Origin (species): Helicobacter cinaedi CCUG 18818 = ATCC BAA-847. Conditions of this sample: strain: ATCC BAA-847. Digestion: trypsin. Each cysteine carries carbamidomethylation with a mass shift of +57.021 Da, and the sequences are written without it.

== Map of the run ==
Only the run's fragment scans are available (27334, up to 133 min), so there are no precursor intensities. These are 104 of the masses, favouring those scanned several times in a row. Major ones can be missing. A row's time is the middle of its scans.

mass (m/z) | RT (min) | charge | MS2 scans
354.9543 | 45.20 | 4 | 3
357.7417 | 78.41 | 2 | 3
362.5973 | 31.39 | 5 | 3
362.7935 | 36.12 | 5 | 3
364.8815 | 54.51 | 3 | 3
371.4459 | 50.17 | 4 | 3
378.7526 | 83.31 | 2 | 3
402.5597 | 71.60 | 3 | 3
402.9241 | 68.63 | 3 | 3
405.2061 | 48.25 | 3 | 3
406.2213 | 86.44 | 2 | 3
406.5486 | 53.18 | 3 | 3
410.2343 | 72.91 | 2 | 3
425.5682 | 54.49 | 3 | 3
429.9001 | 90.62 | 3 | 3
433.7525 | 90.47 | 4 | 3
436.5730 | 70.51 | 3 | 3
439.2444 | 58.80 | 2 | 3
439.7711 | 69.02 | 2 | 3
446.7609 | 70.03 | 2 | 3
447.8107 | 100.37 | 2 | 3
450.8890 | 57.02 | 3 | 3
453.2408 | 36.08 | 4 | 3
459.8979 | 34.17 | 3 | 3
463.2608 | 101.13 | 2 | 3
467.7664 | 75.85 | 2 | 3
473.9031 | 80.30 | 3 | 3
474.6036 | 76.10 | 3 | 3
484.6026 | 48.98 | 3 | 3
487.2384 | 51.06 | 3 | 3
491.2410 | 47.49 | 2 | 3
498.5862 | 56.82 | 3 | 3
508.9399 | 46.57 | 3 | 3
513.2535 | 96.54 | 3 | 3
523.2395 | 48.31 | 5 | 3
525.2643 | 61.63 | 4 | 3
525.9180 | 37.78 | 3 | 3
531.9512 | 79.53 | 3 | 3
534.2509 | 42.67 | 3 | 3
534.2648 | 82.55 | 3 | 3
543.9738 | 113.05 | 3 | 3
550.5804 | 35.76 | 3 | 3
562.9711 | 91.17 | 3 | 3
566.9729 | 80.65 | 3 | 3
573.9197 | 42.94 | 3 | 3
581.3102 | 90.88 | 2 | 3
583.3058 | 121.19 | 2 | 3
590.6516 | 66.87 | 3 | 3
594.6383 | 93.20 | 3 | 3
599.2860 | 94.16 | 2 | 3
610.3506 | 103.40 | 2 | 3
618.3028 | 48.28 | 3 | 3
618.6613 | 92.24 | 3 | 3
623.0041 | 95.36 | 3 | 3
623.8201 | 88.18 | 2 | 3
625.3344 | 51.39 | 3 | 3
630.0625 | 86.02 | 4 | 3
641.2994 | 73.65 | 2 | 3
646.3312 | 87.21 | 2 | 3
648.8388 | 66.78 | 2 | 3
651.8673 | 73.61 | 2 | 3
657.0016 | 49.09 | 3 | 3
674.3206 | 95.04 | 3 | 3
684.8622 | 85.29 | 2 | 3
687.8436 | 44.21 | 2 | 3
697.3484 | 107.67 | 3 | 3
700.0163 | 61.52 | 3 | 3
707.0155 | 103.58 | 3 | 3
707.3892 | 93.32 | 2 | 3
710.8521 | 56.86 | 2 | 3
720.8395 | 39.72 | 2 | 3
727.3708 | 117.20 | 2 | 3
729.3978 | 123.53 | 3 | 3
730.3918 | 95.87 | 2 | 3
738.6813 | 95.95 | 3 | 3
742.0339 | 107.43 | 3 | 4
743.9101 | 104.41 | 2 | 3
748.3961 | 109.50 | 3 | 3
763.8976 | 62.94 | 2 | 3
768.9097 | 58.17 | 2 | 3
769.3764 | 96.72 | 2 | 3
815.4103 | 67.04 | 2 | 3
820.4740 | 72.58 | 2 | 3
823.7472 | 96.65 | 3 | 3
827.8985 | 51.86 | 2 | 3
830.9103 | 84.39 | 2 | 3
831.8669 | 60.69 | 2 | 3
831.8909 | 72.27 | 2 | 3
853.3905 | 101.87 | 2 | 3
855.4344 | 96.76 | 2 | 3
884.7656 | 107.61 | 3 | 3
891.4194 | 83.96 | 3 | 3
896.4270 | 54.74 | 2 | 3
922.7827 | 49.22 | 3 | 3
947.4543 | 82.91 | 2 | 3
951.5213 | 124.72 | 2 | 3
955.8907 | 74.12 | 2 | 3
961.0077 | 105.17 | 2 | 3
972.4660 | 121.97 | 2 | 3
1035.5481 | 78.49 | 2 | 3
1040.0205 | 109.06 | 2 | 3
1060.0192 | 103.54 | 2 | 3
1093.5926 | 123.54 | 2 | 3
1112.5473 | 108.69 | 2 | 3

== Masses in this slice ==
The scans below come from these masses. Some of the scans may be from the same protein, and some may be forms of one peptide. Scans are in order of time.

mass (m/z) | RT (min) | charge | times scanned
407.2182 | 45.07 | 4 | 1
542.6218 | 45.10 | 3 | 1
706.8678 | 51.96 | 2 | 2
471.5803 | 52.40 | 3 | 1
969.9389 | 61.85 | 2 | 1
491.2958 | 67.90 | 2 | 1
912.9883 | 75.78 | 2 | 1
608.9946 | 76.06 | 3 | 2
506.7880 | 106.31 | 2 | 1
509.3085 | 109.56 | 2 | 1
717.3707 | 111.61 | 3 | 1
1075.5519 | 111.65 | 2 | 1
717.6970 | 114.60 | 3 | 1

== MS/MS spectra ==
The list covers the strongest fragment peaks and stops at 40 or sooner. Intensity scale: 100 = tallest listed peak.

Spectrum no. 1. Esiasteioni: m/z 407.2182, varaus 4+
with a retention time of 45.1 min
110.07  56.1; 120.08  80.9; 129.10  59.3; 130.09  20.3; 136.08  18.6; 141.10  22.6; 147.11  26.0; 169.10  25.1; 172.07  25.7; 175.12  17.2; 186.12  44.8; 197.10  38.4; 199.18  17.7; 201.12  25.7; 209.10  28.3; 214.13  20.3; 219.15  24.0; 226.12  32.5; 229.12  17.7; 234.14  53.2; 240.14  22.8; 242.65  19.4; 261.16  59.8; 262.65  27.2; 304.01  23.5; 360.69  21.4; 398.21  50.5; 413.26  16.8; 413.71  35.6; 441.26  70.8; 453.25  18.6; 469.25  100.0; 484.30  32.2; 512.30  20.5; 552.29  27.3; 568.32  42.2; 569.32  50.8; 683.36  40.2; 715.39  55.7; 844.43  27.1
Suggested sequence: GRLNAGNVEFVAHNK
Chance of being right: 0.99
From: UDP-N-acetyl-D-glucosamine 2-epimerase, UDP-hydrolysing (neuC, A0AAI8MLZ1)
Interpreted peaks:
immonium H: 110.07
immonium F: 120.08
y1-H2O+: 129.10
y1-NH3+: 130.09
y1+: 147.11
internal-GN: 172.07
b2-NH3+: 197.10
internal-VE-CO: 201.12
internal-AH: 209.10
b2+: 214.13
internal-VE: 229.12
y2+: 261.16
y3+: 398.21
a4+: 413.26
y7-H2O++: 413.71
b4+: 441.26
y4+: 469.25
a5+: 484.30
b5+: 512.30
b6-NH3+: 552.29
y5+: 568.32
b6+: 569.32
b7+: 683.36
y6+: 715.39
y7+: 844.43

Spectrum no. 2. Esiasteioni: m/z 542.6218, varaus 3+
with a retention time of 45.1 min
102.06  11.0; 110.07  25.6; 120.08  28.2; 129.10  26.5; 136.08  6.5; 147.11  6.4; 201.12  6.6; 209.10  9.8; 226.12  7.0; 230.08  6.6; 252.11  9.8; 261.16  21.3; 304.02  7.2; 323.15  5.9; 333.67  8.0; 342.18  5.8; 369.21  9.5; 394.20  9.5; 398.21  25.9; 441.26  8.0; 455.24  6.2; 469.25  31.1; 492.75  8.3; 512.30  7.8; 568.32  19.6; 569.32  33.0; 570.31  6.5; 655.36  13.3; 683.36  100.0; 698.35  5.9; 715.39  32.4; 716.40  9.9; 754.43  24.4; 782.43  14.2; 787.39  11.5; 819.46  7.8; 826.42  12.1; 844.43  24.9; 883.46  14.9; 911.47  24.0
The same neutral mass as scan 1, at another charge and at about the same time. Recurring here: scan 1's b7+, y1+, y2+, y3+, y4+, y5+, y6+ and y7+.
Suggested sequence: GRLNAGNVEFVAHNK
Chance of being right: 0.99
From: UDP-N-acetyl-D-glucosamine 2-epimerase, UDP-hydrolysing (neuC, A0AAI8MLZ1)
Interpreted peaks:
immonium E: 102.06
immonium H: 110.07
immonium F: 120.08
y1-H2O+: 129.10
y1+: 147.11
internal-AH: 209.10
internal-HN: 252.11
y2+: 261.16
internal-AHN: 323.15
b7-NH3++: 333.67
b7++: 342.18
y3+: 398.21
b4+: 441.26
internal-FVAH: 455.24
y4+: 469.25
b5+: 512.30
y5+: 568.32
b6+: 569.32
a7+: 655.36
b7+: 683.36
y6+: 715.39
a8+: 754.43
b8+: 782.43
y7-H2O+: 826.42
y7+: 844.43
b9+: 911.47

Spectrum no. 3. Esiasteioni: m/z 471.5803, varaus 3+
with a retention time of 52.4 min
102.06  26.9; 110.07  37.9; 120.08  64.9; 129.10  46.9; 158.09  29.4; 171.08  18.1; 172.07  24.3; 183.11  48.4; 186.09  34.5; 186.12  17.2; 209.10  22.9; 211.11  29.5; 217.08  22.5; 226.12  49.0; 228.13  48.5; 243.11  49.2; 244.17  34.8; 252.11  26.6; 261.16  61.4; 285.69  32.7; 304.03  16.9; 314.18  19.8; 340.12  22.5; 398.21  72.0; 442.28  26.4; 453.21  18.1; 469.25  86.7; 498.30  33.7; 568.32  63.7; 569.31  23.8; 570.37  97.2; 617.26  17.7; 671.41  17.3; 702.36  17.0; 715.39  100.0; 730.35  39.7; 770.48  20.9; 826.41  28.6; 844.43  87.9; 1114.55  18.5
Compared with scan 2, this peptide measures about 213.12 Da lighter. The peaks in common include scan 2's y2+, y3+, y4+, y5+, y6+ and y7+. Moved by the same mass: that scan's b4+ to 228.13 (b2+ here), b8+ to 569.31 (b6+ here).
Suggested sequence: LNAGNVEFVAHNK
Chance of being right: 0.99
From: UDP-N-acetyl-D-glucosamine 2-epimerase, UDP-hydrolysing (neuC, A0AAI8MLZ1)
Interpreted peaks:
immonium E: 102.06
immonium H: 110.07
immonium F: 120.08
y1-H2O+: 129.10
internal-NA-CO: 158.09
internal-GN: 172.07
internal-NA: 186.09
internal-AH: 209.10
b2-NH3+: 211.11
b2+: 228.13
internal-NAG: 243.11
internal-HN: 252.11
y2+: 261.16
y3+: 398.21
b5-NH3+: 453.21
y4+: 469.25
y5+: 568.32
b6+: 569.31
y6+: 715.39
y7-H2O+: 826.41
y7+: 844.43
y10+: 1114.55

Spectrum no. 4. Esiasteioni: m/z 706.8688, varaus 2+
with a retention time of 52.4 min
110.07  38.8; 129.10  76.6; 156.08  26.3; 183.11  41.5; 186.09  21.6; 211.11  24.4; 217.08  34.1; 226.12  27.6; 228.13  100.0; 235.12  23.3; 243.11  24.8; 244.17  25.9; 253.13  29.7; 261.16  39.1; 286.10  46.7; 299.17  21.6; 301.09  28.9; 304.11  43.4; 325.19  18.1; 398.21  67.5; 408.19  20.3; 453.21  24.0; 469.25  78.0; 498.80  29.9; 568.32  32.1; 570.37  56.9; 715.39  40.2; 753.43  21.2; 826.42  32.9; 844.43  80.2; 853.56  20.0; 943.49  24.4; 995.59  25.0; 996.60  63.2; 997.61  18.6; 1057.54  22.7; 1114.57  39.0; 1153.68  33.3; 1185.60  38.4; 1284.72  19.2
Same neutral mass as scan 3, at another charge and at about the same time. The peaks in common include scan 3's b2+, y2+, y3+, y4+, y5+, y6+, y7+ and y10+.
Suggested sequence: LNAGNVEFVAHNK
Chance of being right: 0.99
From: UDP-N-acetyl-D-glucosamine 2-epimerase, UDP-hydrolysing (neuC, A0AAI8MLZ1)
Interpreted peaks:
immonium H: 110.07
y1-H2O+: 129.10
internal-NA: 186.09
b2-NH3+: 211.11
b2+: 228.13
internal-NAG: 243.11
y2+: 261.16
b3+: 299.17
y3+: 398.21
b5-NH3+: 453.21
y4+: 469.25
y5+: 568.32
y6+: 715.39
y7-H2O+: 826.42
y7+: 844.43
y8+: 943.49
y9+: 1057.54
y10+: 1114.57
y11+: 1185.60

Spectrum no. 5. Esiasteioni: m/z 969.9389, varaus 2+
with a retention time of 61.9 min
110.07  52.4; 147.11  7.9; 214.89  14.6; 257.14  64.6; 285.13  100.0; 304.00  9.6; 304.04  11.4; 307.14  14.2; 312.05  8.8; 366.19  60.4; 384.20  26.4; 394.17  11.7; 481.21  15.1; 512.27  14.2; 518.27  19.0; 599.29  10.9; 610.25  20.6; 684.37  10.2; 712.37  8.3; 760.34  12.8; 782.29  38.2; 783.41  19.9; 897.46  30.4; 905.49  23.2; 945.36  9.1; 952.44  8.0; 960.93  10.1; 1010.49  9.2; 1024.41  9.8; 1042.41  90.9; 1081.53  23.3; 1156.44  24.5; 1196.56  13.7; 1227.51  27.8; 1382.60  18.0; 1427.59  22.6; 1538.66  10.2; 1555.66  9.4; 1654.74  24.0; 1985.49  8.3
Suggested sequence: HFVQSLANPYGDESSCK
Chance of being right: 0.99
From: UDP-N-acetyl-D-glucosamine 2-epimerase, UDP-hydrolysing (neuC, A0AAI8MLZ1)
Interpreted peaks:
immonium H: 110.07
y1+: 147.11
a2+: 257.14
b2+: 285.13
y2+: 307.14
b3-H2O+: 366.19
b3+: 384.20
y3+: 394.17
y4+: 481.21
b4+: 512.27
b5+: 599.29
y5+: 610.25
b6+: 712.37
y7+: 782.29
b7+: 783.41
b8+: 897.46
y8+: 945.36
precursor-H2O++: 960.93
y9-H2O+: 1024.41
y9+: 1042.41
y10+: 1156.44
b11-H2O+: 1196.56
y11+: 1227.51
y13+: 1427.59
y14-NH3+: 1538.66
y14+: 1555.66
y15+: 1654.74

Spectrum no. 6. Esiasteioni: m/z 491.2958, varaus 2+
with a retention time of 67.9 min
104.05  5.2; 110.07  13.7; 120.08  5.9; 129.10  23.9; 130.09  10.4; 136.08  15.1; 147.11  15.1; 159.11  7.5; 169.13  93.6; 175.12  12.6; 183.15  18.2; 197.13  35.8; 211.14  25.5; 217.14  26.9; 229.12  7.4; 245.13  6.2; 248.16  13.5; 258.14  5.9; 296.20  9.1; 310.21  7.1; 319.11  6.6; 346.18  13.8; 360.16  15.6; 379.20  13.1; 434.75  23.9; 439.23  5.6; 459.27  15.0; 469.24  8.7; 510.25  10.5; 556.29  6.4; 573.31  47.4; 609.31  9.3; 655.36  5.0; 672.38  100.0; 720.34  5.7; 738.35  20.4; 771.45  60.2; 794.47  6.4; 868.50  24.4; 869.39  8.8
Suggested sequence: LPVVNIGNR
Chance of being right: 0.99
From: UDP-N-acetyl-D-glucosamine 2-epimerase, UDP-hydrolysing (neuC, A0AAI8MLZ1)
Interpreted peaks:
internal-PV-CO: 169.13
y1+: 175.12
a2+: 183.15
internal-PV: 197.13
b2+: 211.14
internal-PVV: 296.20
b3+: 310.21
y3+: 346.18
y8++: 434.75
y4+: 459.27
y5-NH3+: 556.29
y5+: 573.31
y6-NH3+: 655.36
y6+: 672.38
y7+: 771.45
y8+: 868.50
Probably co-isolated: LMEVMMTK/2 at m/z 491.74, with y1+ 147.11, b2+ 245.13, y2+ 248.16, y3+ 379.20, y5+ 609.31, y6+ 738.35, y7+ 869.39

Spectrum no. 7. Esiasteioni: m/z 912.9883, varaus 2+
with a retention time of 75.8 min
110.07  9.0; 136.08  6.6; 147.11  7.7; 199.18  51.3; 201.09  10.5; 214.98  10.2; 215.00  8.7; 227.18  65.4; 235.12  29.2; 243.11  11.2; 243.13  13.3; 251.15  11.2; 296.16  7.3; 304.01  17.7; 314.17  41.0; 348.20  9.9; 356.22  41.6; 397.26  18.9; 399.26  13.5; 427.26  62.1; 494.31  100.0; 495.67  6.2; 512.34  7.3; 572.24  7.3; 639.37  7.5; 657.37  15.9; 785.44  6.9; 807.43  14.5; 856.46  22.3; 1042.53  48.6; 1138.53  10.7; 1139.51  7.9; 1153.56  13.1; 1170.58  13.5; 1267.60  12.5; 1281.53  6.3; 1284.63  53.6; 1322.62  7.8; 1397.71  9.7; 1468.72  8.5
Suggested sequence: ILEAINQGEAQYPHIK isolated at M+1
Chance of being right: 0.99
From: UDP-N-acetyl-D-glucosamine 2-epimerase, UDP-hydrolysing (neuC, A0AAI8MLZ1)
Interpreted peaks:
immonium H: 110.07
immonium Y: 136.08
y1+: 147.11
a2+: 199.18
internal-EA: 201.09
b2+: 227.18
internal-PH: 235.12
internal-NQ: 243.11
internal-LE: 243.13
internal-HI: 251.15
internal-LEA-H2O: 296.16
internal-LEA: 314.17
internal-PHI: 348.20
b3+: 356.22
y3+: 397.26
a4+: 399.26
b4+: 427.26
y4+: 494.31
y5+: 657.37
y7+: 856.46
y9+: 1042.53
y10-NH3+: 1153.56
y10+: 1170.58
y11-NH3+: 1267.60
y11+: 1284.63
y12+: 1397.71

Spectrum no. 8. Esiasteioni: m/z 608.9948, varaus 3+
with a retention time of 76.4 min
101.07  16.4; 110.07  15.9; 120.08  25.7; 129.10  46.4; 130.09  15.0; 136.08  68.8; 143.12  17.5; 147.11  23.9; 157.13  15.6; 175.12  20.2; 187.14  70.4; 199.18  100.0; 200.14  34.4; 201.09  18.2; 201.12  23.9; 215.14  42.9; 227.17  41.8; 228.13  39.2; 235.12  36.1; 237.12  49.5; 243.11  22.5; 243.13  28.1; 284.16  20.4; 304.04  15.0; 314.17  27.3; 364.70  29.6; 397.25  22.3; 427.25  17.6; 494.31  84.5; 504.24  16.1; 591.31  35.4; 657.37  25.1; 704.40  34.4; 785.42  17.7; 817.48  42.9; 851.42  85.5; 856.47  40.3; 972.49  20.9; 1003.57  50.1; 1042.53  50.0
Suggested sequence: ILEAINQGEAQYPHIK isolated at M+1
Chance of being right: 0.99
From: UDP-N-acetyl-D-glucosamine 2-epimerase, UDP-hydrolysing (neuC, A0AAI8MLZ1)
Interpreted peaks:
immonium Q: 101.07
immonium H: 110.07
y1-H2O+: 129.10
y1-NH3+: 130.09
immonium Y: 136.08
y1+: 147.11
a2+: 199.18
b2+: 227.17
internal-LEA: 314.17
y3+: 397.25
b4+: 427.25
y4+: 494.31
y5+: 657.37
y6+: 785.42
y7+: 856.47
y9+: 1042.53

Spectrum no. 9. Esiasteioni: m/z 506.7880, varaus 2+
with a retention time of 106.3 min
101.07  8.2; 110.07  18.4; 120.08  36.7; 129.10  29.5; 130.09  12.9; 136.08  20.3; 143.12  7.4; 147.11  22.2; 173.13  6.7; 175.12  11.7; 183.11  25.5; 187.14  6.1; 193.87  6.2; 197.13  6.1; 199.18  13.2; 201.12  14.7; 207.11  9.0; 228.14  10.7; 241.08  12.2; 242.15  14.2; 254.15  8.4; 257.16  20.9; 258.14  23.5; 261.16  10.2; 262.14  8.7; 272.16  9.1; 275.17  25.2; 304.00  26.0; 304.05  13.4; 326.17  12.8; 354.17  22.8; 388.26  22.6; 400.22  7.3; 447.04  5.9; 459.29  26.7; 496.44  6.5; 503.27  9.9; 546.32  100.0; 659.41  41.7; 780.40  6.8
Suggested sequence: [Gln->pyro-Glu]-QEILSALQK
Chance of being right: 0.99
From: UDP-N-acetyl-D-glucosamine 2-epimerase, UDP-hydrolysing (neuC, A0AAI8MLZ1)
Interpreted peaks:
immonium Q: 101.07
y1-H2O+: 129.10
y1-NH3+: 130.09
y1+: 147.11
internal-LS-CO: 173.13
internal-LS-H2O: 183.11
internal-LS: 201.12
b2+: 241.08
internal-LQ: 242.15
internal-LSA-H2O: 254.15
y2-H2O+: 257.16
y2-NH3+: 258.14
internal-LSA: 272.16
y2+: 275.17
a3+: 326.17
b3+: 354.17
y3+: 388.26
internal-SALQ: 400.22
y4+: 459.29
y5+: 546.32
y6+: 659.41

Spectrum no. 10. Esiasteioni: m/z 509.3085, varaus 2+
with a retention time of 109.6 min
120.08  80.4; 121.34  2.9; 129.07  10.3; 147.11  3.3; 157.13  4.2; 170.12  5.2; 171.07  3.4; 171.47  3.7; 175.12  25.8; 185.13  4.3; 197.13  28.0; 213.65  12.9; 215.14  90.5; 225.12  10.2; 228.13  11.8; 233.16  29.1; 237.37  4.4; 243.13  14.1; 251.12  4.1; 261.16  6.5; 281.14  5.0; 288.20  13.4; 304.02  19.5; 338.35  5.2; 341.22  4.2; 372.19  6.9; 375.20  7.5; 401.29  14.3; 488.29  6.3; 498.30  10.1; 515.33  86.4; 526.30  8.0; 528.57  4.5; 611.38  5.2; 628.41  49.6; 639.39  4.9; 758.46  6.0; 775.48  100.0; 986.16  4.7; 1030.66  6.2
Suggested sequence: EIFINLIR
Chance of being right: 0.99
From: UDP-N-acetyl-D-glucosamine 2-epimerase, UDP-hydrolysing (neuC, A0AAI8MLZ1)
Interpreted peaks:
immonium F: 120.08
y1+: 175.12
a2+: 215.14
b2-H2O+: 225.12
internal-IN: 228.13
internal-IF-CO: 233.16
b2+: 243.13
internal-IF: 261.16
y2+: 288.20
internal-INL: 341.22
b3-H2O+: 372.19
internal-FIN: 375.20
y3+: 401.29
internal-IFIN: 488.29
y4-NH3+: 498.30
y4+: 515.33
y5-NH3+: 611.38
y5+: 628.41
y6-NH3+: 758.46
y6+: 775.48

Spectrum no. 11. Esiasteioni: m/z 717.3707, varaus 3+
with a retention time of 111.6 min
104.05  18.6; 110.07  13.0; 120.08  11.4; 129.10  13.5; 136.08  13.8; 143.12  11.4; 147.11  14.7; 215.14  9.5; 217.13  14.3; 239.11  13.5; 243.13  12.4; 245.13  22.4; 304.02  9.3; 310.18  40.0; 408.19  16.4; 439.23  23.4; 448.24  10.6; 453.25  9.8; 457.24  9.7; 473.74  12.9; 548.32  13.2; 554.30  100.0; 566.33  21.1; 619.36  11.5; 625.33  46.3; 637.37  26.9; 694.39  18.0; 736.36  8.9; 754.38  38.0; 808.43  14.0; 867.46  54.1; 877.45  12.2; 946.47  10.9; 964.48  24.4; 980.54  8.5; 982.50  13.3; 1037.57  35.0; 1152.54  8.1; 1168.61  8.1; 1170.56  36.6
Suggested sequence: HTLTLAGNSSMGILEAPFYK
Chance of being right: 0.99
From: UDP-N-acetyl-D-glucosamine 2-epimerase, UDP-hydrolysing (neuC, A0AAI8MLZ1)
Interpreted peaks:
immonium M: 104.05
immonium H: 110.07
immonium F: 120.08
y1-H2O+: 129.10
immonium Y: 136.08
y1+: 147.11
internal-TL: 215.14
internal-PF-CO: 217.13
b2+: 239.11
internal-LE: 243.13
internal-PF: 245.13
y2+: 310.18
internal-PFY: 408.19
b9-H2O++: 439.23
b9++: 448.24
b4+: 453.25
y3+: 457.24
b5-H2O+: 548.32
y4+: 554.30
b5+: 566.33
b6-H2O+: 619.36
y5+: 625.33
b6+: 637.37
b7+: 694.39
y6-H2O+: 736.36
y6+: 754.38
b8+: 808.43
y7+: 867.46
b9-H2O+: 877.45
b10-H2O+: 964.48
y8+: 980.54
b10+: 982.50
y9+: 1037.57
b12-H2O+: 1152.54
y10+: 1168.61
b12+: 1170.56

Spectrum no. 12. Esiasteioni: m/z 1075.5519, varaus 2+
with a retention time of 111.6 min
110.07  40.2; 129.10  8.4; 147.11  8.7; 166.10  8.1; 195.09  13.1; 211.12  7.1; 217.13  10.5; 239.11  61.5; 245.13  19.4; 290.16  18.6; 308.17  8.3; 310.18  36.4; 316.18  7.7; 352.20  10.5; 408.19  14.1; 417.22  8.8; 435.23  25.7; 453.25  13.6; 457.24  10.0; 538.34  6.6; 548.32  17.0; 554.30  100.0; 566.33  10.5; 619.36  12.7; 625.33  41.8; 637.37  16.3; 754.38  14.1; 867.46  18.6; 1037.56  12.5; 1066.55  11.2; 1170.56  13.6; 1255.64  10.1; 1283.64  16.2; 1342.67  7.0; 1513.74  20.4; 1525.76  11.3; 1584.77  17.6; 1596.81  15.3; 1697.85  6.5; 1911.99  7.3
The same neutral mass as scan 11, at another charge and at about the same time. Shared peaks include that scan's y1+, y2+, y3+, y4+, y5+, y6+, y7+ and y9+.
Suggested sequence: HTLTLAGNSSMGILEAPFYK
Chance of being right: 0.99
From: UDP-N-acetyl-D-glucosamine 2-epimerase, UDP-hydrolysing (neuC, A0AAI8MLZ1)
Interpreted peaks:
immonium H: 110.07
y1-H2O+: 129.10
y1+: 147.11
a2+: 211.12
internal-PF-CO: 217.13
b2+: 239.11
internal-PF: 245.13
y2+: 310.18
b3+: 352.20
internal-PFY: 408.19
b4-H2O+: 435.23
b4+: 453.25
y3+: 457.24
b5-H2O+: 548.32
y4+: 554.30
b5+: 566.33
b6-H2O+: 619.36
y5+: 625.33
b6+: 637.37
y6+: 754.38
y7+: 867.46
y9+: 1037.56
precursor-H2O++: 1066.55
b12+: 1170.56
y11+: 1255.64
b13+: 1283.64
y12+: 1342.67
y14+: 1513.74
b15+: 1525.76
y15+: 1584.77
b16+: 1596.81
y16+: 1697.85
y18+: 1911.99

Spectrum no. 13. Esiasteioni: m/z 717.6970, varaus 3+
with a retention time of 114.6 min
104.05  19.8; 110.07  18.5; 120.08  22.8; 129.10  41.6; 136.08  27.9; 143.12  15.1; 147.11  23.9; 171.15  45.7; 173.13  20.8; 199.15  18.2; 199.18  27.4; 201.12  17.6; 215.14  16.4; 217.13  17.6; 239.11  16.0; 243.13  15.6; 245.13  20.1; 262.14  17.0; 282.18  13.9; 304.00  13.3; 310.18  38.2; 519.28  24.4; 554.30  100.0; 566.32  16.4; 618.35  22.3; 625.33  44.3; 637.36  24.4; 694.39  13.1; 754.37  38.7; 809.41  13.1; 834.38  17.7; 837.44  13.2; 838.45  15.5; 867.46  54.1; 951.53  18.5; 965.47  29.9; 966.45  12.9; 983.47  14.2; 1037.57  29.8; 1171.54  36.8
Relative to scan 11, the neutral mass is about 0.98 Da heavier. Shared peaks include that scan's b7+, y1+, y2+, y4+, y5+, y6+, y7+ and y9+. Shifted by that mass: that scan's b8+ to 809.41, b10+ to 983.47, b12+ to 1171.54.
Suggested sequence: HTLTLAGN[Deamidated]SSMGILEAPFYK
Chance of being right: 0.99
From: UDP-N-acetyl-D-glucosamine 2-epimerase, UDP-hydrolysing (neuC, A0AAI8MLZ1)
Interpreted peaks:
immonium M: 104.05
immonium H: 110.07
immonium F: 120.08
y1-H2O+: 129.10
immonium Y: 136.08
y1+: 147.11
internal-TL: 215.14
internal-PF-CO: 217.13
b2+: 239.11
internal-LE: 243.13
internal-PF: 245.13
y2+: 310.18
y9++: 519.28
y4+: 554.30
b5+: 566.32
y5+: 625.33
b6+: 637.36
b7+: 694.39
y6+: 754.37
b8+: 809.41
y7+: 867.46
b10-H2O+: 965.47
b10-NH3+: 966.45
b10+: 983.47
y9+: 1037.57
b12+: 1171.54

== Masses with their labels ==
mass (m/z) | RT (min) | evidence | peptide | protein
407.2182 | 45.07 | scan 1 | GRLNAGNVEFVAHNK | neuC
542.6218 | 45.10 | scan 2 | GRLNAGNVEFVAHNK | neuC
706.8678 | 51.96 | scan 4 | LNAGNVEFVAHNK | neuC
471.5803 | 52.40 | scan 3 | LNAGNVEFVAHNK | neuC
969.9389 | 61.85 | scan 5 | HFVQSLANPYGDESSCK | neuC
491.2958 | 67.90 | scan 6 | LPVVNIGNR | neuC
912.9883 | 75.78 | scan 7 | ILEAINQGEAQYPHIK isolated at M+1 | neuC
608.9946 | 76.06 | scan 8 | ILEAINQGEAQYPHIK isolated at M+1 | neuC
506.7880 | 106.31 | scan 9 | [Gln->pyro-Glu]-QEILSALQK | neuC
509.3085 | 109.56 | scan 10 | EIFINLIR | neuC
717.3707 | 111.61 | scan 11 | HTLTLAGNSSMGILEAPFYK | neuC
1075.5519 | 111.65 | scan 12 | HTLTLAGNSSMGILEAPFYK | neuC
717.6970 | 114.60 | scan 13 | HTLTLAGN[Deamidated]SSMGILEAPFYK | neuC

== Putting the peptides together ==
- Scans 1, 2, 3, 4, 5, 6, 7, 8, 9, 10, 11, 12 and 13: 8 peptides of UDP-N-acetyl-D-glucosamine 2-epimerase, UDP-hydrolysing (neuC, A0AAI8MLZ1). These scans cover residues 255-270, 278-314, 317-340 and 349-365 of its 388 residues.